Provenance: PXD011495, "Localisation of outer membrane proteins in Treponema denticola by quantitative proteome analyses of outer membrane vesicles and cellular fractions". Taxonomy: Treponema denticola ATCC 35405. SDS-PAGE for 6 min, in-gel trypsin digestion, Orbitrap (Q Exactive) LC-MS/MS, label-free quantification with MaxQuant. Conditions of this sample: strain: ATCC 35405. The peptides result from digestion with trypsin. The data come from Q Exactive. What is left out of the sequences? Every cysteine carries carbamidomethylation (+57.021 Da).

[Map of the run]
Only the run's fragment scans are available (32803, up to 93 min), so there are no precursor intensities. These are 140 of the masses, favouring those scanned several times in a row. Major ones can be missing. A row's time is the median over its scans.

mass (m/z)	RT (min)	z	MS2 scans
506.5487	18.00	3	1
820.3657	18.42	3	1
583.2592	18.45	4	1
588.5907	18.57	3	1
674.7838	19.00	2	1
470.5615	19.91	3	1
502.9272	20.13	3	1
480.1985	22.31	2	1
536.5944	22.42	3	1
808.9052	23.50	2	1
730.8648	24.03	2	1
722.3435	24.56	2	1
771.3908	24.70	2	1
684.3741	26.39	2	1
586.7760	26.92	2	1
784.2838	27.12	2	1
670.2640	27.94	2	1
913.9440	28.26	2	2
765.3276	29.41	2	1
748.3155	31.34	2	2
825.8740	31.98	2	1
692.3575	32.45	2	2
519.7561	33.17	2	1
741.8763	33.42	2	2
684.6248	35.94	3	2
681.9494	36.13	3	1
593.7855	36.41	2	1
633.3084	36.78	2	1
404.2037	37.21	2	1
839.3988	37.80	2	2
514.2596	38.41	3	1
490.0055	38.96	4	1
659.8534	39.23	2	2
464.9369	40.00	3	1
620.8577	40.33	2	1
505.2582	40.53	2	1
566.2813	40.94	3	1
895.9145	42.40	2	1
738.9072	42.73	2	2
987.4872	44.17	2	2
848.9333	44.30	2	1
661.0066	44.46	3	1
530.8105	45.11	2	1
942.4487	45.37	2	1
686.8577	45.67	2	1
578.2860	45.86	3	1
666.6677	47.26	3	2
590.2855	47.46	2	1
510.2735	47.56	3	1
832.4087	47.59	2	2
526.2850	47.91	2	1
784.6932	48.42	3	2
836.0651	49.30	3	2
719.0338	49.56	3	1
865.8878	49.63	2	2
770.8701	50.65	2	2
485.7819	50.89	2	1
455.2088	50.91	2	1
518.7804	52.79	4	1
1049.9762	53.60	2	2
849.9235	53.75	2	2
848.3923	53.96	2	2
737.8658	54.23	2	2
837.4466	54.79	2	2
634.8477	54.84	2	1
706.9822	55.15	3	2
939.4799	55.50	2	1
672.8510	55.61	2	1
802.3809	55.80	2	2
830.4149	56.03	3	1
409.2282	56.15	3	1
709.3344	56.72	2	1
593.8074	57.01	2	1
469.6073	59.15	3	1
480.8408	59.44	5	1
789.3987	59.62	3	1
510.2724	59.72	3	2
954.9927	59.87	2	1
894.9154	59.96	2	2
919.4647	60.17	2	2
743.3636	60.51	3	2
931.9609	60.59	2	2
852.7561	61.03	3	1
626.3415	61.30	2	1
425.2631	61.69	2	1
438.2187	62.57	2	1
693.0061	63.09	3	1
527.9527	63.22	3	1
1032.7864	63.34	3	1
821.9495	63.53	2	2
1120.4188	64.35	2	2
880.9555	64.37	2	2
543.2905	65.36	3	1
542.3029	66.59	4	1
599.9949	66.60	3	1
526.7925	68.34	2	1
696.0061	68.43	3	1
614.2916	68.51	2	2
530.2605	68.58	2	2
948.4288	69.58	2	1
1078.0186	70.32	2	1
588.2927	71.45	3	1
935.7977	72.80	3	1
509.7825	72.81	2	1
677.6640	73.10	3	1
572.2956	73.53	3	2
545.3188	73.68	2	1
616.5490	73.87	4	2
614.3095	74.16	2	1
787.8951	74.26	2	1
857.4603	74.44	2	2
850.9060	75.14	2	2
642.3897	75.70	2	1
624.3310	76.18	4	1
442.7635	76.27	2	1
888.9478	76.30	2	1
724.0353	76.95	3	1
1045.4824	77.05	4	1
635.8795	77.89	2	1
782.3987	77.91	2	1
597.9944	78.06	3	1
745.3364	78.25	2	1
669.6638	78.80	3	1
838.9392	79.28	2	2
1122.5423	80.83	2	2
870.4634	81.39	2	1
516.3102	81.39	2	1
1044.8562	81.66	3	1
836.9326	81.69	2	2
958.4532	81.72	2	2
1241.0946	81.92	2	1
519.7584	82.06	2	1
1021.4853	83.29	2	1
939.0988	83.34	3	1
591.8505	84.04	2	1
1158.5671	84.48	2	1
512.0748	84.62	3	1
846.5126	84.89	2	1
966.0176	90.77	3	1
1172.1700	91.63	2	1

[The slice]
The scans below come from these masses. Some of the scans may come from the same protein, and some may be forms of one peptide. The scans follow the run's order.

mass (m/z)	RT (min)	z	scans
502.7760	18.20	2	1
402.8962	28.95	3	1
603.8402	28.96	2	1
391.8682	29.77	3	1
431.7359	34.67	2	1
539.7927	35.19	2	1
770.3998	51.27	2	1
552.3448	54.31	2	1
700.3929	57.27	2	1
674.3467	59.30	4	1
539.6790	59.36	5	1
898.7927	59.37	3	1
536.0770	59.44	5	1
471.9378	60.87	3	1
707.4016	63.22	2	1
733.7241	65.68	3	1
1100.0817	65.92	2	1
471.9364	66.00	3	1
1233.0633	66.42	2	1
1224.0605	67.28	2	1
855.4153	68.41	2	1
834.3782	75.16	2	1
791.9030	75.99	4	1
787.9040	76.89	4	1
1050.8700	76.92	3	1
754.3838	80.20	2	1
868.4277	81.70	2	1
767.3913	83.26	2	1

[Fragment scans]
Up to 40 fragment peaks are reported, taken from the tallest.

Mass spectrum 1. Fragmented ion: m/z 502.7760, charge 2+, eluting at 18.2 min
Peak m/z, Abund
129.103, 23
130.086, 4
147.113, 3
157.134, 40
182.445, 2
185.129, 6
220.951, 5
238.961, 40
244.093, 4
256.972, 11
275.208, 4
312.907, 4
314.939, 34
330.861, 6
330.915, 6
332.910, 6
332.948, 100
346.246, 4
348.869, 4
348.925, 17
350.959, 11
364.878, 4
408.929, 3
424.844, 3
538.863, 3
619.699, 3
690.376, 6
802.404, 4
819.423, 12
Best match: ALETNEAKK picked at isotope +1, probability 0.90
Protein: aminomethyltransferase (gcvT, Q73M82)
Ion assignments: y(1)-H2O 129.10, y(1)-NH3 130.09, y(1) 147.11, a(2) 157.13, b(2) 185.13, y(2) 275.21, y(3) 346.25, y(6) 690.38, y(7) 819.42

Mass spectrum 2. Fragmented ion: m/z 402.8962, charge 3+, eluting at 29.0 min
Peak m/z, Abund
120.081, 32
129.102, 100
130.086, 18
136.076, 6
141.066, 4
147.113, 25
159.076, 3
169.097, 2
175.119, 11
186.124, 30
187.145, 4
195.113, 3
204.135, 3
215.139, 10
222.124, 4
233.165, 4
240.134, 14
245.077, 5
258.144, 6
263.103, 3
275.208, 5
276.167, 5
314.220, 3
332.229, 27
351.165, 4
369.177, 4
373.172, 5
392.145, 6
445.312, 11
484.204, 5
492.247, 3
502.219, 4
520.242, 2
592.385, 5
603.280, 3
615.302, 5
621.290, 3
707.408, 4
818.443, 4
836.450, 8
Best match: LEKEDFIGKK, probability 0.99
Protein: aminomethyltransferase (gcvT, Q73M82)
Ion assignments: imm(F) 120.08, y(1)-H2O 129.10, y(1)-NH3 130.09, y(1) 147.11, a(2) 215.14, y(2) 275.21, y(3)-H2O 314.22, y(3) 332.23, b(6)-NH3++ 373.17, internal EDF 392.15, y(4) 445.31, internal KEDF 520.24, y(5) 592.39, b(5) 615.30, y(6) 707.41, y(7)-H2O 818.44, y(7) 836.45

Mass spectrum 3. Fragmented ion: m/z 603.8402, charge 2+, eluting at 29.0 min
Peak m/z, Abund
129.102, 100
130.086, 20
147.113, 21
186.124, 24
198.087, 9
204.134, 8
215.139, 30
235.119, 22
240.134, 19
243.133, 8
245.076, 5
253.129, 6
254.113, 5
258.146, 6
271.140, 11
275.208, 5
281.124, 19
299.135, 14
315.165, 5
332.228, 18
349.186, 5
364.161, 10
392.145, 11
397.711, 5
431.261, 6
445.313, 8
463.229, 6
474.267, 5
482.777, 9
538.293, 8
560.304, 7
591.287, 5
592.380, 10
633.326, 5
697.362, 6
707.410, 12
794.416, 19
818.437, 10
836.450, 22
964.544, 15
The same neutral mass as scan 2, at another charge and at about the same time. Recurring here: that scan's y(1), y(2), y(3), y(4), y(5), y(6) and y(7).
Best match: LEKEDFIGKK, probability 0.99
Protein: aminomethyltransferase (gcvT, Q73M82)
Ion assignments: y(1)-H2O 129.10, y(1)-NH3 130.09, y(1) 147.11, a(2) 215.14, b(2) 243.13, y(2) 275.21, y(3) 332.23, internal EDF 392.15, y(4) 445.31, y(8)-NH3++ 474.27, y(8)++ 482.78, y(9)-H2O++ 538.29, y(5) 592.38, y(6) 707.41, y(7)-H2O 818.44, y(7) 836.45, y(8) 964.54

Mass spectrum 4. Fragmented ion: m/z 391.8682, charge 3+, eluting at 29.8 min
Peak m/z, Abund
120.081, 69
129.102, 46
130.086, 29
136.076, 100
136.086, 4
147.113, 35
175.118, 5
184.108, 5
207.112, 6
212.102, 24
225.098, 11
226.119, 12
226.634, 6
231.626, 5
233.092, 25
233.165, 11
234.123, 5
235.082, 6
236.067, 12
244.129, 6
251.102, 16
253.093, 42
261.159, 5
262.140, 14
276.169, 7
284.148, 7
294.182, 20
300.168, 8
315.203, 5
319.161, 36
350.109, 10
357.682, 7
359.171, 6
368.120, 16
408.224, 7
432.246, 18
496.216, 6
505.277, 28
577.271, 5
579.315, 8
Best match: DHDKVFLGDK, probability 0.99
Protein: aminomethyltransferase (gcvT, Q73M82)
Ion assignments: imm(F) 120.08, y(1)-H2O 129.10, y(1)-NH3 130.09, y(1) 147.11, a(2) 225.10, internal FL-CO 233.17, b(2)-H2O 235.08, y(2)-H2O 244.13, b(2) 253.09, internal FL 261.16, y(2) 262.14, y(3) 319.16, b(3)-H2O 350.11, b(3) 368.12, y(4) 432.25, b(4) 496.22, b(5)-H2O 577.27, y(5) 579.32

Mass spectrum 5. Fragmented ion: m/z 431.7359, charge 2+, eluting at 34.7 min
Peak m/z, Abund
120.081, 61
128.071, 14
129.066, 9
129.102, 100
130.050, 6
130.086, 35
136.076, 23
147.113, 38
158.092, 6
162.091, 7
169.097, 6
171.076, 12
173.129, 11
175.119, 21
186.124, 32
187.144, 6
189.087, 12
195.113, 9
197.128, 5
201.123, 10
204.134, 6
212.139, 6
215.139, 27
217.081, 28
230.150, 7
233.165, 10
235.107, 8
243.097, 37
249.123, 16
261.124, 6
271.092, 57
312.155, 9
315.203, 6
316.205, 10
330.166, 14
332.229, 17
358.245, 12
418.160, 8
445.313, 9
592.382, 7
Relative to scan 3, the neutral mass is about 344.21 Da lighter. The peaks in common include scan 3's y(1), y(3), y(4) and y(5).
Best match: [Delta:H(2)C(2)]-EDFIGKK, probability 0.85
Protein: aminomethyltransferase (gcvT, Q73M82)
Ion assignments: imm(F) 120.08, a(1) 128.07, y(1)-H2O 129.10, y(1)-NH3 130.09, y(1) 147.11, a(2) 243.10, b(2) 271.09, y(3)-NH3 315.20, y(3) 332.23, b(3) 418.16, y(4) 445.31, y(5) 592.38

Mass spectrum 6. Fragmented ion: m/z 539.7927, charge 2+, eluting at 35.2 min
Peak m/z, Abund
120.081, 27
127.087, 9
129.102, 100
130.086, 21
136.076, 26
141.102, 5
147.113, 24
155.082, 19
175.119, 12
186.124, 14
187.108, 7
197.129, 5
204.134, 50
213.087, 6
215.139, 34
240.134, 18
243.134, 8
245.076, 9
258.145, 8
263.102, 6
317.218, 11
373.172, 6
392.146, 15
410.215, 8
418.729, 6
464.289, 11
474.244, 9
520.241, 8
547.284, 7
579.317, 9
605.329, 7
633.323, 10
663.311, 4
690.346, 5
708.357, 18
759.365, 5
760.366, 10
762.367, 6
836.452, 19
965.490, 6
Compared with scan 3, the neutral mass is about 128.10 Da lighter. The peaks in common include scan 3's b(2) and y(1). Shifted by that mass: that scan's y(3) to 204.13 (y(2) here), y(4) to 317.22 (y(3) here), y(5) to 464.29 (y(4) here), y(6) to 579.32 (y(5) here), y(7) to 708.36 (y(6) here).
Best match: LEKEDFIGK, probability 0.99
Protein: aminomethyltransferase (gcvT, Q73M82)
Ion assignments: imm(F) 120.08, y(1)-H2O 129.10, y(1)-NH3 130.09, y(1) 147.11, y(2)-H2O 186.12, y(2)-NH3 187.11, y(2) 204.13, a(2) 215.14, internal EK-H2O 240.13, b(2) 243.13, internal ED 245.08, internal EK 258.15, internal DF 263.10, y(3) 317.22, b(6)-NH3++ 373.17, internal EDF 392.15, y(7)-NH3++ 410.22, y(7)++ 418.73, y(4) 464.29, y(8)-H2O++ 474.24, internal KEDF 520.24, y(5) 579.32, y(6)-H2O 690.35, y(6) 708.36, b(6) 762.37, y(7) 836.45, y(8) 965.49

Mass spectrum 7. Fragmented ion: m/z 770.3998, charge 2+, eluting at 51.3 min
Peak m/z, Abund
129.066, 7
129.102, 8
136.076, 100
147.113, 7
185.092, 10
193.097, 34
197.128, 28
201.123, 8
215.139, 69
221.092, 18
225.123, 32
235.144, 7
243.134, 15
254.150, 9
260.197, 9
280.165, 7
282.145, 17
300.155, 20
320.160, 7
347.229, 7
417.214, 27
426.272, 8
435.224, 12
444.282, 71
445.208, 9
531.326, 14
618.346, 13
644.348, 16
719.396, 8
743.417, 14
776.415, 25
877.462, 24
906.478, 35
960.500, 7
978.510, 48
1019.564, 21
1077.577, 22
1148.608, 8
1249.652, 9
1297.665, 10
Best match: EIGYVTTGTSSPSLK, probability 0.99
Protein: aminomethyltransferase (gcvT, Q73M82)
Ion assignments: y(1)-H2O 129.10, imm(Y) 136.08, y(1) 147.11, internal SP 185.09, internal GY-CO 193.10, internal VT 201.12, a(2) 215.14, internal GY 221.09, b(2)-H2O 225.12, b(2) 243.13, y(2) 260.20, b(3)-H2O 282.15, b(3) 300.16, internal GYV 320.16, y(3) 347.23, y(4)-H2O 426.27, y(4) 444.28, b(4)-H2O 445.21, y(6) 618.35, y(7) 719.40, y(8) 776.42, y(9) 877.46, y(10)-H2O 960.50, y(10) 978.51, y(11) 1077.58, y(13) 1297.67

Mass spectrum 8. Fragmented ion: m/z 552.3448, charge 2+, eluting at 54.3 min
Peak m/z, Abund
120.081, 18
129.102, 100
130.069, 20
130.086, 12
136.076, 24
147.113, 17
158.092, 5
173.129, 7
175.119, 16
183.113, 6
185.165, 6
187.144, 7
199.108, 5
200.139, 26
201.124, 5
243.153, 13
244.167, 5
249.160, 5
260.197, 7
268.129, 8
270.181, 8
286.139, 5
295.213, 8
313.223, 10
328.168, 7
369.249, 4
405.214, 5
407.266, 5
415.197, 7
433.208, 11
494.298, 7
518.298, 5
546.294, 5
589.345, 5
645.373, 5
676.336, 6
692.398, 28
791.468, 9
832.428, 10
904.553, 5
Best match: AKIVPTSFLK, probability 0.99
Protein: aminomethyltransferase (gcvT, Q73M82)
Ion assignments: imm(F) 120.08, y(1)-H2O 129.10, y(1)-NH3 130.09, y(1) 147.11, b(2)-NH3 183.11, b(2) 200.14, y(2) 260.20, internal PTS-H2O 268.13, internal PTS 286.14, b(3)-H2O 295.21, b(3) 313.22, y(3) 407.27, internal PTSF 433.21, y(4) 494.30, internal PTSFL 546.29, y(6) 692.40, y(7) 791.47, y(8) 904.55

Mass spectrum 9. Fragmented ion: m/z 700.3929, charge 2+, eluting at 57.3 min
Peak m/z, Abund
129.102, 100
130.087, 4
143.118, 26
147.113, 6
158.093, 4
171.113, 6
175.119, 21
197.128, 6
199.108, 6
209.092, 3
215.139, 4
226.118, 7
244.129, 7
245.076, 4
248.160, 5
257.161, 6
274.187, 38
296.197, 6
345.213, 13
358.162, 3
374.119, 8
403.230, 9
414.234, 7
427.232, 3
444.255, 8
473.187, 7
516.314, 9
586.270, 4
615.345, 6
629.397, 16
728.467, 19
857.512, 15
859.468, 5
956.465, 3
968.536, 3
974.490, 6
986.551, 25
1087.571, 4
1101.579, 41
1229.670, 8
Best match: GIKDEEVLIEVR, probability 0.99
Protein: aminomethyltransferase (gcvT, Q73M82)
Ion assignments: a(2) 143.12, y(1)-NH3 158.09, b(2) 171.11, y(1) 175.12, internal KD 244.13, internal DE 245.08, y(2)-NH3 257.16, y(2) 274.19, internal EEV 358.16, internal DEE 374.12, y(3) 403.23, b(4) 414.23, internal DEEV 473.19, y(4) 516.31, y(10)++ 615.35, y(5) 629.40, y(6) 728.47, y(7) 857.51, y(8)-H2O 968.54, y(8) 986.55, y(9) 1101.58, y(10) 1229.67

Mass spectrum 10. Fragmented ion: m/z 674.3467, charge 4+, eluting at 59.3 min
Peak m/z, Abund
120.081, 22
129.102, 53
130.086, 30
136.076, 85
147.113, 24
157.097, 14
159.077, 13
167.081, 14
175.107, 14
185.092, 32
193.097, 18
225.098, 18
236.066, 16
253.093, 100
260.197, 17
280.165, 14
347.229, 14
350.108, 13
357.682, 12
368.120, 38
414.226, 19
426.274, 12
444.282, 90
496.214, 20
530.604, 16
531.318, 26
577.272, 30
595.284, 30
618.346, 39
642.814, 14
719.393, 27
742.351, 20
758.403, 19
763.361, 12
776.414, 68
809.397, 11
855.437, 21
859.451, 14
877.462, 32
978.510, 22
Compared with scan 7, the neutral mass is about 1154.57 Da heavier. Recurring here: scan 7's y(2), y(3), y(4), y(6), y(7), y(8), y(9) and y(10).
Best match: DHDKVFLGDKEIGYVTTGTSSPSLK, probability 0.99
Protein: aminomethyltransferase (gcvT, Q73M82)
Ion assignments: imm(F) 120.08, y(1)-H2O 129.10, y(1)-NH3 130.09, imm(Y) 136.08, y(1) 147.11, internal SP-CO 157.10, internal TG 159.08, internal SP-H2O 167.08, internal SP 185.09, a(2) 225.10, b(2) 253.09, y(2) 260.20, y(3) 347.23, b(3)-H2O 350.11, b(3) 368.12, y(4)-H2O 426.27, y(4) 444.28, b(4) 496.21, y(5) 531.32, b(5)-H2O 577.27, b(5) 595.28, y(6) 618.35, b(11)++ 642.81, y(7) 719.39, b(6) 742.35, y(8)-H2O 758.40, y(8) 776.41, b(14)++ 809.40, b(7) 855.44, y(9)-H2O 859.45, y(9) 877.46, y(10) 978.51

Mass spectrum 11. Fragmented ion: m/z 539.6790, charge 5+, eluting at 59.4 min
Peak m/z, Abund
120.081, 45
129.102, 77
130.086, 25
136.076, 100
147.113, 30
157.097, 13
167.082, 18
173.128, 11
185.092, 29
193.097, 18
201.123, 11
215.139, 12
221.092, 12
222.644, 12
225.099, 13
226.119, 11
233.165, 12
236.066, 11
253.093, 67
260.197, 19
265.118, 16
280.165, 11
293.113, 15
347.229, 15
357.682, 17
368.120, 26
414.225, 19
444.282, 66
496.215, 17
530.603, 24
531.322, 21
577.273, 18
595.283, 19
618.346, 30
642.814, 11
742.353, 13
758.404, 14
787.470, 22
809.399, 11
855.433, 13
The same neutral mass as scan 10, at another charge and at about the same time. Recurring here: that scan's b(7), b(11)++, b(14)++, y(1), y(2), y(3), y(4) and y(6).
Best match: DHDKVFLGDKEIGYVTTGTSSPSLK, probability 0.99
Protein: aminomethyltransferase (gcvT, Q73M82)
Ion assignments: imm(F) 120.08, y(1)-H2O 129.10, y(1)-NH3 130.09, imm(Y) 136.08, y(1) 147.11, internal SP-CO 157.10, internal SP-H2O 167.08, internal VT-CO 173.13, internal SP 185.09, internal GY-CO 193.10, internal VT 201.12, internal GY 221.09, y(4)++ 222.64, a(2) 225.10, b(2) 253.09, y(2) 260.20, y(3) 347.23, b(3) 368.12, y(4) 444.28, b(4) 496.22, b(5)-H2O 577.27, b(5) 595.28, y(6) 618.35, b(11)++ 642.81, b(6) 742.35, y(8)-H2O 758.40, b(14)++ 809.40, b(7) 855.43

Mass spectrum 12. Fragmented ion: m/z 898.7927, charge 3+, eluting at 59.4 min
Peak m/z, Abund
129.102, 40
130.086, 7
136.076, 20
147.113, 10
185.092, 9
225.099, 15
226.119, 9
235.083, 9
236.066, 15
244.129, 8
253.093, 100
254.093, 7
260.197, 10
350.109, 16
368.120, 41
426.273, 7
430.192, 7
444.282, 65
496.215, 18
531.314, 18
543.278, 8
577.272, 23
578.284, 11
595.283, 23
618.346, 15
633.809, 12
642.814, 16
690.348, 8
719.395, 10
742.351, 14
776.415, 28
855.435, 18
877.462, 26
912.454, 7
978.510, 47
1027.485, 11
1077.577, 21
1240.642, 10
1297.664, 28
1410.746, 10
Same neutral mass as scan 10, in a different charge state and at about the same time. Recurring here: that scan's y(2), y(4), y(5), y(6), y(7), y(8), y(9) and y(10).
Best match: DHDKVFLGDKEIGYVTTGTSSPSLK, probability 0.99
Protein: aminomethyltransferase (gcvT, Q73M82)
Ion assignments: y(1)-H2O 129.10, y(1)-NH3 130.09, imm(Y) 136.08, y(1) 147.11, internal SP 185.09, a(2) 225.10, b(2)-H2O 235.08, internal DK 244.13, b(2) 253.09, y(2) 260.20, b(3)-H2O 350.11, b(3) 368.12, y(4)-H2O 426.27, internal GDKE 430.19, y(4) 444.28, b(4) 496.22, y(5) 531.31, b(5)-H2O 577.27, b(5) 595.28, y(6) 618.35, b(11)-H2O++ 633.81, b(11)++ 642.81, b(12)-H2O++ 690.35, y(7) 719.40, b(6) 742.35, y(8) 776.42, b(7) 855.44, y(9) 877.46, b(8) 912.45, y(10) 978.51, b(9) 1027.49, y(11) 1077.58, y(12) 1240.64, y(13) 1297.66, y(14) 1410.75

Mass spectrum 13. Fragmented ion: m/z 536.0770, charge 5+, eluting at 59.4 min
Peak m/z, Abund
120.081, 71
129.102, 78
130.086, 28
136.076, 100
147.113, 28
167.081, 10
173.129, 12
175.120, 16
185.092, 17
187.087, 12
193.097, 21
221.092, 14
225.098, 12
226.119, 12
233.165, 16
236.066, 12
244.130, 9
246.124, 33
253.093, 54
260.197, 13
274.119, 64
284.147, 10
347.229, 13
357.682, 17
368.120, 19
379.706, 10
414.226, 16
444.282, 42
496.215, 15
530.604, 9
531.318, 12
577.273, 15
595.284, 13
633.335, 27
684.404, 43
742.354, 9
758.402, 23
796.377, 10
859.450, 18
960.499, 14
Against scan 12, the neutral mass is about 18.01 Da lighter. Shared peaks include scan 12's b(3), b(4), b(5), b(6), y(1), y(2), y(4) and y(5). Moved by the same mass: that scan's y(8) to 758.40, y(9) to 859.45, y(10) to 960.50.
Best match: DHDKVFLGDKEIGYVTTGT[Dehydrated]SSPSLK, probability 0.50; else DHDKVFLGDKEIGYVTTGTS[Dehydrated]SPSLK, probability 0.30
Same sequence; the site is what is uncertain.
Protein: aminomethyltransferase (gcvT, Q73M82), if the peptide is right
Ion assignments (best match): imm(F) 120.08, y(1)-H2O 129.10, y(1)-NH3 130.09, imm(Y) 136.08, y(1) 147.11, internal SP-H2O 167.08, internal SP 185.09, internal GY-CO 193.10, internal GY 221.09, a(2) 225.10, internal DK 244.13, b(2) 253.09, y(2) 260.20, y(3) 347.23, b(3) 368.12, y(8)++ 379.71, y(4) 444.28, b(4) 496.22, y(5) 531.32, b(5)-H2O 577.27, b(5) 595.28, b(6) 742.35, y(8) 758.40, y(9) 859.45, y(10) 960.50

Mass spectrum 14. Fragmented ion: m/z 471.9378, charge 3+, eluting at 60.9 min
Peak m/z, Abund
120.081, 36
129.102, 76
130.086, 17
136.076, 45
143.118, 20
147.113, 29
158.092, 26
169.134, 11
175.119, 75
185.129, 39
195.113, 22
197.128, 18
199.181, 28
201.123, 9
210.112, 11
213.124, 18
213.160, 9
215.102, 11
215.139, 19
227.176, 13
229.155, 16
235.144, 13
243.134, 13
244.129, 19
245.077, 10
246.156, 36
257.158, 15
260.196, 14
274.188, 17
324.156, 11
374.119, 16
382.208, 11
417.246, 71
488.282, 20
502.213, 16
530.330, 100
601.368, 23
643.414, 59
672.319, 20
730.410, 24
Compared with scan 9, the neutral mass is about 14.02 Da heavier. Shared peaks include scan 9's y(1) and y(2). Moved by the same mass: scan 9's y(3) to 417.25, y(4) to 530.33, y(5) to 643.41.
Best match: GIKDEEVLIE[Methyl]VR, probability 0.90
Protein: aminomethyltransferase (gcvT, Q73M82)
Ion assignments: a(2) 143.12, y(1)-NH3 158.09, y(1) 175.12, y(2)-NH3 257.16, y(2) 274.19, internal DEE 374.12, y(3) 417.25, internal KDEE 502.21, y(4) 530.33, y(5) 643.41, b(6) 672.32

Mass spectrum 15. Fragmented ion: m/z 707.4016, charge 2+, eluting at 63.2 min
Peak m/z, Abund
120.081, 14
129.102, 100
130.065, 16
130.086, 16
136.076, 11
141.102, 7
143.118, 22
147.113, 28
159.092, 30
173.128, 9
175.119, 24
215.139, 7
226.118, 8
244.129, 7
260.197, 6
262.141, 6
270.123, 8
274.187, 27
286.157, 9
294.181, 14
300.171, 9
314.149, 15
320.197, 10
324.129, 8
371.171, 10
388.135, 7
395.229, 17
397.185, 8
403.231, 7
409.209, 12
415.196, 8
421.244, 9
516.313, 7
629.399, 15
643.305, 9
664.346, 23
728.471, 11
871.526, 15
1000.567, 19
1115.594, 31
Relative to scan 9, the neutral mass is about 14.02 Da heavier. The peaks in common include scan 9's y(1), y(2), y(3), y(4), y(5) and y(6). Shifted by that mass: scan 9's y(7) to 871.53, y(8) to 1000.57, y(9) to 1115.59.
Best match: GIKDEE[Methyl]VLIEVR, probability 0.85
Protein: aminomethyltransferase (gcvT, Q73M82)
Ion assignments: a(2) 143.12, y(1) 175.12, y(2) 274.19, internal DEE[Methyl] 388.14, y(3) 403.23, y(4) 516.31, y(5) 629.40, y(6) 728.47, y(7) 871.53, y(8) 1000.57, y(9) 1115.59

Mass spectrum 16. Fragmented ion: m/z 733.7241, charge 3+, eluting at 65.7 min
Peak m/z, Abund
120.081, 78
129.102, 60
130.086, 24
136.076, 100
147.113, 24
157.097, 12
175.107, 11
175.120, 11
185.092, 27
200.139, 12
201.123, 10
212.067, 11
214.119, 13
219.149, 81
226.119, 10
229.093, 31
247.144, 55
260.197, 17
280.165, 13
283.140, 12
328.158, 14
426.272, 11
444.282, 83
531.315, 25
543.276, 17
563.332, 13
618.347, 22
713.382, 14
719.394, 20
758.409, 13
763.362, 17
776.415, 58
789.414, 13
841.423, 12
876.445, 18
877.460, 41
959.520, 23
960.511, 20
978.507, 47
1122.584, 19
Against scan 12, this peptide measures about 495.21 Da lighter. The peaks in common include scan 12's y(2), y(4), y(5), y(6), y(7), y(8), y(9) and y(10). Moved by the same mass: that scan's b(6) to 247.14 (b(2) here).
Best match: VFLGDKEIGYVTTGTSSPSLK, probability 0.99
Protein: aminomethyltransferase (gcvT, Q73M82)
Ion assignments: imm(F) 120.08, y(1)-H2O 129.10, y(1)-NH3 130.09, imm(Y) 136.08, y(1) 147.11, internal SP-CO 157.10, internal SP 185.09, internal VT 201.12, a(2) 219.15, b(2) 247.14, y(2) 260.20, y(4)-H2O 426.27, y(4) 444.28, y(5) 531.32, y(6) 618.35, y(7) 719.39, y(8)-H2O 758.41, y(8) 776.42, b(7) 789.41, y(9) 877.46, b(9) 959.52, y(10) 978.51, b(10) 1122.58

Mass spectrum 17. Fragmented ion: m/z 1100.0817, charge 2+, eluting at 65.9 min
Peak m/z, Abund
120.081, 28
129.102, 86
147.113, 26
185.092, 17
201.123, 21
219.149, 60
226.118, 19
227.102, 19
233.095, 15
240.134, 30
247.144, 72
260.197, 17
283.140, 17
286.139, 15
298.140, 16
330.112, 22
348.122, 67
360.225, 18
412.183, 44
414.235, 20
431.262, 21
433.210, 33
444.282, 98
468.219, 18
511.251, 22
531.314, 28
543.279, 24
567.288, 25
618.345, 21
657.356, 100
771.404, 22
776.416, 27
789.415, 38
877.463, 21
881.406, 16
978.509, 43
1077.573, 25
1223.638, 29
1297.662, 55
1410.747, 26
Same neutral mass as scan 16, in a different charge state and at about the same time. Shared peaks include scan 16's y(1), y(2), y(4), y(5), y(6), y(8), y(9) and y(10).
Best match: VFLGDKEIGYVTTGTSSPSLK, probability 0.99
Protein: aminomethyltransferase (gcvT, Q73M82)
Ion assignments: imm(F) 120.08, y(1)-H2O 129.10, y(1) 147.11, internal SP 185.09, internal VT 201.12, a(2) 219.15, b(2) 247.14, y(2) 260.20, internal LGD 286.14, b(3) 360.23, internal LGDK 414.24, internal FLGD 433.21, y(4) 444.28, y(5) 531.31, y(6) 618.35, b(7)-H2O 771.40, y(8) 776.42, b(7) 789.42, y(9) 877.46, y(10) 978.51, y(11) 1077.57, y(13) 1297.66, y(14) 1410.75

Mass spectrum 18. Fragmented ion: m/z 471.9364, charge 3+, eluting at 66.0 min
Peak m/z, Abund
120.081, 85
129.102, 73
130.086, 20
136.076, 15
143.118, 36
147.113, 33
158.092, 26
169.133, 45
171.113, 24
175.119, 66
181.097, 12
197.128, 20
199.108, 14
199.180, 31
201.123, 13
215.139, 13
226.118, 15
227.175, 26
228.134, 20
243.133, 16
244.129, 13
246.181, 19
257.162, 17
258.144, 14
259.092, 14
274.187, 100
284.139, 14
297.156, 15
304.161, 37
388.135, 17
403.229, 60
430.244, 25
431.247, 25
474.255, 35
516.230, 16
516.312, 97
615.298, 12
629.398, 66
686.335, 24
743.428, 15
Best match: GIKDE[Methyl]EVLIEVR, probability 0.40; else GIKDEE[Methyl]VLIEVR, probability 0.40; else GIKD[Methyl]EEVLIEVR, probability 0.05
Same sequence; the site is what is uncertain.
Protein: aminomethyltransferase (gcvT, Q73M82)
Ion assignments (best match): a(2) 143.12, y(1)-NH3 158.09, b(2) 171.11, y(1) 175.12, b(4)-NH3++ 199.11, internal LI-CO 199.18, internal IE-CO 215.14, internal LI 227.18, internal IE 243.13, internal KD 244.13, y(2)-NH3 257.16, internal DE[Methyl] 259.09, y(2) 274.19, internal DE[Methyl]E 388.14, y(3) 403.23, internal KDE[Methyl]E 516.23, y(4) 516.31, y(5) 629.40, b(6) 686.34

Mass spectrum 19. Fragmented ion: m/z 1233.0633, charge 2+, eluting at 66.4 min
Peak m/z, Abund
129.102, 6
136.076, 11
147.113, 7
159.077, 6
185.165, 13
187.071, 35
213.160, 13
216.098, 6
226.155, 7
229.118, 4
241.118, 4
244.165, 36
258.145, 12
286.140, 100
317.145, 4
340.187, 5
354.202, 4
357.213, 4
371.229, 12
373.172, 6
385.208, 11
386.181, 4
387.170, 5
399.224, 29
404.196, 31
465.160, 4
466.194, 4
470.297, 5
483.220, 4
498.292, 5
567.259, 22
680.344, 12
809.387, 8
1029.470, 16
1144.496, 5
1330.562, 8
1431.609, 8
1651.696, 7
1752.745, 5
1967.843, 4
Best match: GEVIVSQTGYTGEDGYEIYCPK, probability 0.99
Protein: aminomethyltransferase (gcvT, Q73M82)
Ion assignments: y(1)-H2O 129.10, imm(Y) 136.08, y(1) 147.11, a(2) 159.08, internal VI-CO 185.17, b(2) 187.07, internal VI 213.16, internal SQ 216.10, y(2)-H2O 226.16, internal EV 229.12, y(2) 244.17, a(3) 258.15, b(3) 286.14, internal SQT 317.15, a(4) 371.23, y(3)-NH3 387.17, b(4) 399.22, y(3) 404.20, internal EDGY 465.16, a(5) 470.30, b(5) 498.29, y(4) 567.26, y(5) 680.34, y(6) 809.39, y(8) 1029.47, y(9) 1144.50, y(11) 1330.56, y(12) 1431.61, y(14) 1651.70, y(15) 1752.75, y(17) 1967.84

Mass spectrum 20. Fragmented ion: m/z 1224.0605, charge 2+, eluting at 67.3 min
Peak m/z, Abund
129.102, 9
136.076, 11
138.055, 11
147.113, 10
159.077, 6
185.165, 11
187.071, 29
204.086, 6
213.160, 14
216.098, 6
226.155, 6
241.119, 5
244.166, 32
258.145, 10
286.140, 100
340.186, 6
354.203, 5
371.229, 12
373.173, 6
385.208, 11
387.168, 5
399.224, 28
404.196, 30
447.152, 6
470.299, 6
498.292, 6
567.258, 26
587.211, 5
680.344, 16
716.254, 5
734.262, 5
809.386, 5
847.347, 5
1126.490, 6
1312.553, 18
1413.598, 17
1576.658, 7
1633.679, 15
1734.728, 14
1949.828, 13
Compared with scan 19, the neutral mass is about 18.01 Da lighter. Shared peaks include scan 19's b(4), b(5), y(1), y(2), y(3), y(4), y(5) and y(6). Shifted by that mass: that scan's y(9) to 1126.49, y(11) to 1312.55, y(12) to 1413.60, y(14) to 1633.68, y(15) to 1734.73.
Best match: GEVIVSQTGYTGED[Dehydrated]GYEIYCPK, probability 0.80
Protein: aminomethyltransferase (gcvT, Q73M82), if the peptide is right
Ion assignments: y(1)-H2O 129.10, imm(Y) 136.08, y(1) 147.11, a(2) 159.08, internal VI-CO 185.17, b(2) 187.07, internal VI 213.16, internal SQ 216.10, y(2)-H2O 226.16, y(2) 244.17, a(3) 258.15, b(3) 286.14, a(4) 371.23, y(3)-NH3 387.17, b(4) 399.22, y(3) 404.20, internal ED[Dehydrated]GY 447.15, a(5) 470.30, b(5) 498.29, y(4) 567.26, y(5) 680.34, y(6) 809.39, y(9) 1126.49, y(11) 1312.55, y(12) 1413.60, y(13) 1576.66, y(14) 1633.68, y(15) 1734.73, y(17) 1949.83

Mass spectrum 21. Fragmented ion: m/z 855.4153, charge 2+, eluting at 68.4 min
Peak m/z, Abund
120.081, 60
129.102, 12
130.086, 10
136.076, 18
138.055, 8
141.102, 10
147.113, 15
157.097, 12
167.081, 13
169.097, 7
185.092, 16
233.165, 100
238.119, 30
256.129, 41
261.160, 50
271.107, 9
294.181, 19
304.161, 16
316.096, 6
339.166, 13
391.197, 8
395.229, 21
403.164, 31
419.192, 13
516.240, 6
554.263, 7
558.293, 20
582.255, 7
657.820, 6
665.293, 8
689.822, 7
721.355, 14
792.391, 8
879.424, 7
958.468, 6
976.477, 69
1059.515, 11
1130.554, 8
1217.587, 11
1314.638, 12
Best match: FIAPSAM[Oxidation]PSAYYTFK, probability 0.99
Protein: aminomethyltransferase (gcvT, Q73M82)
Ion assignments: imm(F) 120.08, y(1)-H2O 129.10, y(1)-NH3 130.09, imm(Y) 136.08, internal AP-CO 141.10, y(1) 147.11, internal PS-CO 157.10, internal PS-H2O 167.08, internal AP 169.10, internal PS 185.09, a(2) 233.17, internal APS-H2O 238.12, internal APS 256.13, b(2) 261.16, y(2) 294.18, y(3) 395.23, internal PSAM[Oxidation] 403.16, internal PSAY 419.19, y(4) 558.29, internal PSAYY 582.26, y(12)-CH4SO++ 657.82, y(12)++ 689.82, y(5) 721.36, y(6) 792.39, y(7) 879.42, y(8)-H2O 958.47, y(8) 976.48, y(9)-CH4SO 1059.52, y(10)-CH4SO 1130.55, y(11)-CH4SO 1217.59, y(12)-CH4SO 1314.64

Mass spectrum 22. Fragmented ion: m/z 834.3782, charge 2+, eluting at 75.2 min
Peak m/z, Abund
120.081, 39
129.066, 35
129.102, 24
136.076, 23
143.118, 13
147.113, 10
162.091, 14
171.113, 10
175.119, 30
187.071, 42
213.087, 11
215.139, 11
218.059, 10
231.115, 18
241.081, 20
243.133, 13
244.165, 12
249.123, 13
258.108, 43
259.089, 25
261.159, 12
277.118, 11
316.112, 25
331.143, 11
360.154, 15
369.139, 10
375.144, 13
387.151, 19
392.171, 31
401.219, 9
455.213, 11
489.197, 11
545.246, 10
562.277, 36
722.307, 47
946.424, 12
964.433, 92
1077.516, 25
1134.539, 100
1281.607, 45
Best match: AGEEFGIELCGLGCR, probability 0.99
Protein: aminomethyltransferase (gcvT, Q73M82)
Ion assignments: imm(F) 120.08, b(2) 129.07, internal GI-CO 143.12, internal GI 171.11, y(1) 175.12, internal GE 187.07, internal IE-CO 215.14, internal CG 218.06, internal IE 243.13, internal EF-CO 249.12, b(3) 258.11, internal EF 277.12, internal GEE 316.11, internal LCG 331.14, b(4)-H2O 369.14, y(3)-NH3 375.14, b(4) 387.15, y(3) 392.17, y(5)-NH3 545.25, y(5) 562.28, y(6) 722.31, y(8)-H2O 946.42, y(8) 964.43, y(9) 1077.52, y(10) 1134.54, y(11) 1281.61

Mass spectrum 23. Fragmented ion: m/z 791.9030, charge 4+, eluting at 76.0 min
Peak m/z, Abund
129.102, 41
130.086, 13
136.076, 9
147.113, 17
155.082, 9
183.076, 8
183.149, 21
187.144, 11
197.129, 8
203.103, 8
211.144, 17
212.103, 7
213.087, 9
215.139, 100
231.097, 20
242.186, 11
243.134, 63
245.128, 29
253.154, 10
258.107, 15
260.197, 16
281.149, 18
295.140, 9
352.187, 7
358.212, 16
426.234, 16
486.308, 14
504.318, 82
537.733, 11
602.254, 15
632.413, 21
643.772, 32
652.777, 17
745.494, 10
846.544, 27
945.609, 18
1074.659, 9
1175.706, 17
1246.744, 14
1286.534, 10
Best match: LEAGMPLYGHEM[Oxidation]TEETLATEVTLKPFIK, probability 0.45; else LEAGM[Oxidation]PLYGHEMTEETLATEVTLKPFIK, probability 0.45
Same sequence; the site is what is uncertain.
Protein: aminomethyltransferase (gcvT, Q73M82)
Ion assignments (best match): y(1)-H2O 129.10, y(1)-NH3 130.09, imm(Y) 136.08, y(1) 147.11, internal PL-CO 183.15, internal TE-CO 203.10, internal PL 211.14, internal TE-H2O 213.09, a(2) 215.14, internal TE 231.10, y(2)-H2O 242.19, b(2) 243.13, internal PF 245.13, internal EAG 258.11, y(2) 260.20, internal PFI 358.21, y(4)-H2O 486.31, y(4) 504.32, y(5) 632.41, y(6) 745.49, y(7) 846.54, y(8) 945.61, y(9) 1074.66, y(10) 1175.71, y(11) 1246.74

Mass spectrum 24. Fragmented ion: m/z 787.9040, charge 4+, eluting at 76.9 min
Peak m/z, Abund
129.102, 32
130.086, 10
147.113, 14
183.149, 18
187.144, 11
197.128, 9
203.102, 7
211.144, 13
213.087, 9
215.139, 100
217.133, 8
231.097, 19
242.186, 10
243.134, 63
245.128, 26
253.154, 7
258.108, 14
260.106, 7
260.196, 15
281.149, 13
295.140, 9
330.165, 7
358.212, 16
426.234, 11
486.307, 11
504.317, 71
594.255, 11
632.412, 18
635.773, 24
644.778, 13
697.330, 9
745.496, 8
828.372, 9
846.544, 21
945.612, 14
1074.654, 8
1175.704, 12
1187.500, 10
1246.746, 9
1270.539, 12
Best match: LEAGMPLYGHEMTEETLATEVTLKPFIK, probability 0.90
Protein: aminomethyltransferase (gcvT, Q73M82)
Ion assignments: y(1)-H2O 129.10, y(1)-NH3 130.09, y(1) 147.11, internal PL-CO 183.15, internal TE-CO 203.10, internal PL 211.14, internal TE-H2O 213.09, a(2) 215.14, internal PF-CO 217.13, internal TE 231.10, y(2)-H2O 242.19, b(2) 243.13, internal PF 245.13, internal EAG 258.11, internal AGM 260.11, y(2) 260.20, internal TEV 330.17, internal PFI 358.21, y(4)-H2O 486.31, y(4) 504.32, y(5) 632.41, internal PLYGHE 697.33, y(6) 745.50, y(7) 846.54, y(8) 945.61, y(9) 1074.65, y(10) 1175.70, y(11) 1246.75

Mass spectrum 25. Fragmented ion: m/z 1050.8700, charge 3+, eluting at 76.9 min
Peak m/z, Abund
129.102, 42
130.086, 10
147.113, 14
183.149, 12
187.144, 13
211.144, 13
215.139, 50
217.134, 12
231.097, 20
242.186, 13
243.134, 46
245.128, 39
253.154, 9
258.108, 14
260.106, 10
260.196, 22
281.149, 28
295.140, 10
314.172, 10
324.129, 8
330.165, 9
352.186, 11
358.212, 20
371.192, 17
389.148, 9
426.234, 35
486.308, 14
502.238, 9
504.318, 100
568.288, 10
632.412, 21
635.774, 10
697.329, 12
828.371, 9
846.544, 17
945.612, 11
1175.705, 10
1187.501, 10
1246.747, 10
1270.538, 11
Best match: LEAGMPLYGHEMTEETLATEVTLKPFIK picked at isotope +2, probability 0.90
Protein: aminomethyltransferase (gcvT, Q73M82)
Ion assignments: y(1)-H2O 129.10, y(1)-NH3 130.09, y(1) 147.11, internal PL-CO 183.15, internal PL 211.14, a(2) 215.14, internal PF-CO 217.13, internal TE 231.10, y(2)-H2O 242.19, b(2) 243.13, internal PF 245.13, internal EAG 258.11, internal AGM 260.11, y(2) 260.20, b(3) 314.17, internal GHE 324.13, internal TEV 330.17, internal PFI 358.21, b(4) 371.19, internal EAGM 389.15, y(4)-H2O 486.31, b(5) 502.24, y(4) 504.32, internal PLYGH 568.29, y(5) 632.41, internal PLYGHE 697.33, y(7) 846.54, y(8) 945.61, y(10) 1175.71, y(11) 1246.75

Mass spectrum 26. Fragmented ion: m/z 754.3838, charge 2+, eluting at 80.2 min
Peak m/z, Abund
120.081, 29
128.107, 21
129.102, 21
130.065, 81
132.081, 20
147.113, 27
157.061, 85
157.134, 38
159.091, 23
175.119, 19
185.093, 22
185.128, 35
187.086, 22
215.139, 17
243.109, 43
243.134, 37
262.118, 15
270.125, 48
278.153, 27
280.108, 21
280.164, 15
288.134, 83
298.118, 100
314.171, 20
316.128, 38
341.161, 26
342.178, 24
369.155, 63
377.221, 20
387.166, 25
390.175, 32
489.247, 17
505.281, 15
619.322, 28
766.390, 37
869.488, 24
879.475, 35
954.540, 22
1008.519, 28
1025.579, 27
Best match: EWALELFNQVMK, probability 0.99
Protein: aminomethyltransferase (gcvT, Q73M82)
Ion assignments: imm(F) 120.08, y(1)-H2O 129.10, y(1) 147.11, internal AL-CO 157.13, imm(W) 159.09, internal AL 185.13, internal LE-CO 215.14, internal NQ 243.11, internal LE 243.13, internal FN 262.12, y(2) 278.15, a(2) 288.13, b(2)-H2O 298.12, internal ALE 314.17, b(2) 316.13, internal NQV 342.18, b(3)-H2O 369.16, y(3) 377.22, b(3) 387.17, internal FNQ 390.18, internal FNQV 489.25, y(4) 505.28, y(5) 619.32, y(6) 766.39, y(7) 879.48, y(8) 1008.52

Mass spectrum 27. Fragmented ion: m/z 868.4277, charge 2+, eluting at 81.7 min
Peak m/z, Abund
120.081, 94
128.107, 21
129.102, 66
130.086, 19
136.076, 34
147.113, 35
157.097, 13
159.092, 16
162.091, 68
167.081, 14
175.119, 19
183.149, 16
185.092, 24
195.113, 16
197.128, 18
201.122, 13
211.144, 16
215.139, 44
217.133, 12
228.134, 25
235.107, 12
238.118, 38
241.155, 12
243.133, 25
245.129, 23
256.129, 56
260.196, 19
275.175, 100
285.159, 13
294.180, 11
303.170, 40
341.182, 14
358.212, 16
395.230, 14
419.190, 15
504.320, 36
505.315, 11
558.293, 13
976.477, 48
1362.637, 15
Compared with scan 21, this peptide measures about 26.02 Da heavier. Recurring here: that scan's y(1), y(2), y(3) and y(8).
Best match: [Acetyl]-FIAPSAMPSAYYTFK, probability 0.85
Protein: aminomethyltransferase (gcvT, Q73M82)
Ion assignments: imm(F) 120.08, y(1)-H2O 129.10, y(1)-NH3 130.09, imm(Y) 136.08, y(1) 147.11, internal PS-CO 157.10, a(1) 162.09, internal PS-H2O 167.08, internal PS 185.09, internal AY 235.11, internal APS-H2O 238.12, internal APS 256.13, a(2) 275.18, b(2)-H2O 285.16, y(2) 294.18, b(2) 303.17, y(3) 395.23, internal PSAY 419.19, b(5) 558.29, y(8) 976.48, y(12) 1362.64

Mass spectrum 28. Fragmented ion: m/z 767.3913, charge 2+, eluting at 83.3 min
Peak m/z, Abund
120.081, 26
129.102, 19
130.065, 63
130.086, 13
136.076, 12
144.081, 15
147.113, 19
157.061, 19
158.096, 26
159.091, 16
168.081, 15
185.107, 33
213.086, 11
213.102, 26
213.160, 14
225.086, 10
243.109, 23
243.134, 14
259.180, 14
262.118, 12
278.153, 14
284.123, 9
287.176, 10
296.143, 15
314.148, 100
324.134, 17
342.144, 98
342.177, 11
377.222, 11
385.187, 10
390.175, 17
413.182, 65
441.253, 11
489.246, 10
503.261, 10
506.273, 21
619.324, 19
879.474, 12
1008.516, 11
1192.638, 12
Against scan 26, this peptide measures about 26.02 Da heavier. Shared peaks include scan 26's y(1), y(2), y(3), y(5), y(7) and y(8). Moved by the same mass: scan 26's b(2) to 342.14, b(3) to 413.18.
Best match: [Delta:H(2)C(2)]-EWALELFNQVMK, probability 0.90
Protein: aminomethyltransferase (gcvT, Q73M82)
Ion assignments: imm(F) 120.08, y(1)-H2O 129.10, y(1)-NH3 130.09, y(1) 147.11, imm(W) 159.09, internal NQ 243.11, internal LE 243.13, internal FN 262.12, y(2) 278.15, a(2) 314.15, b(2)-H2O 324.13, b(2) 342.14, internal NQV 342.18, y(3) 377.22, a(3) 385.19, internal FNQ 390.18, b(3) 413.18, internal FNQV 489.25, internal LFNQ 503.26, y(5) 619.32, y(7) 879.47, y(8) 1008.52, y(10) 1192.64

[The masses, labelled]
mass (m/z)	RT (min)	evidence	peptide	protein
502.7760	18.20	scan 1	ALETNEAKK picked at isotope +1	gcvT
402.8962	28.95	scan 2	LEKEDFIGKK	gcvT
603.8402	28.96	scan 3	LEKEDFIGKK	gcvT
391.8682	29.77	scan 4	DHDKVFLGDK	gcvT
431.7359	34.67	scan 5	[Delta:H(2)C(2)]-EDFIGKK	gcvT
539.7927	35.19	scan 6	LEKEDFIGK	gcvT
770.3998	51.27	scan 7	EIGYVTTGTSSPSLK	gcvT
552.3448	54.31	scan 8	AKIVPTSFLK	gcvT
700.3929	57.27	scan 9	GIKDEEVLIEVR	gcvT
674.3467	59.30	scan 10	DHDKVFLGDKEIGYVTTGTSSPSLK	gcvT
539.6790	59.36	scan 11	DHDKVFLGDKEIGYVTTGTSSPSLK	gcvT
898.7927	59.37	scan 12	DHDKVFLGDKEIGYVTTGTSSPSLK	gcvT
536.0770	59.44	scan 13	DHDKVFLGDKEIGYVTTGT[Dehydrated]SSPSLK (uncertain)	gcvT, if the peptide is right
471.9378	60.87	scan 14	GIKDEEVLIE[Methyl]VR	gcvT
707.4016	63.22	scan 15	GIKDEE[Methyl]VLIEVR	gcvT
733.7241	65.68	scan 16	VFLGDKEIGYVTTGTSSPSLK	gcvT
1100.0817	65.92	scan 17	VFLGDKEIGYVTTGTSSPSLK	gcvT
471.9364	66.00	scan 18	GIKDE[Methyl]EVLIEVR (site uncertain)	gcvT
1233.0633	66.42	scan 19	GEVIVSQTGYTGEDGYEIYCPK	gcvT
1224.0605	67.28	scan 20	GEVIVSQTGYTGED[Dehydrated]GYEIYCPK (uncertain)	gcvT, if the peptide is right
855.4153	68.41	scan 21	FIAPSAM[Oxidation]PSAYYTFK	gcvT
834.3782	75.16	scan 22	AGEEFGIELCGLGCR	gcvT
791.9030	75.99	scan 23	LEAGMPLYGHEM[Oxidation]TEETLATEVTLKPFIK (site uncertain)	gcvT
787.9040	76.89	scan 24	LEAGMPLYGHEMTEETLATEVTLKPFIK	gcvT
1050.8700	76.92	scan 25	LEAGMPLYGHEMTEETLATEVTLKPFIK picked at isotope +2	gcvT
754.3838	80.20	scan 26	EWALELFNQVMK	gcvT
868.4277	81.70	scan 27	[Acetyl]-FIAPSAMPSAYYTFK	gcvT
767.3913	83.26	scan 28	[Delta:H(2)C(2)]-EWALELFNQVMK	gcvT

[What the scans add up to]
- Scans 1, 2, 3, 4, 5, 6, 7, 8, 9, 10, 11, 12, 14, 15, 16, 17, 18, 19, 21, 22, 23, 24, 25, 26, 27 and 28: 15 peptides of aminomethyltransferase (gcvT, Q73M82). These scans cover residues 157-171, 178-226, 231-277, 292-316, 327-338 and 344-353 of its 357 residues. Scans 13 and 20 may belong here too.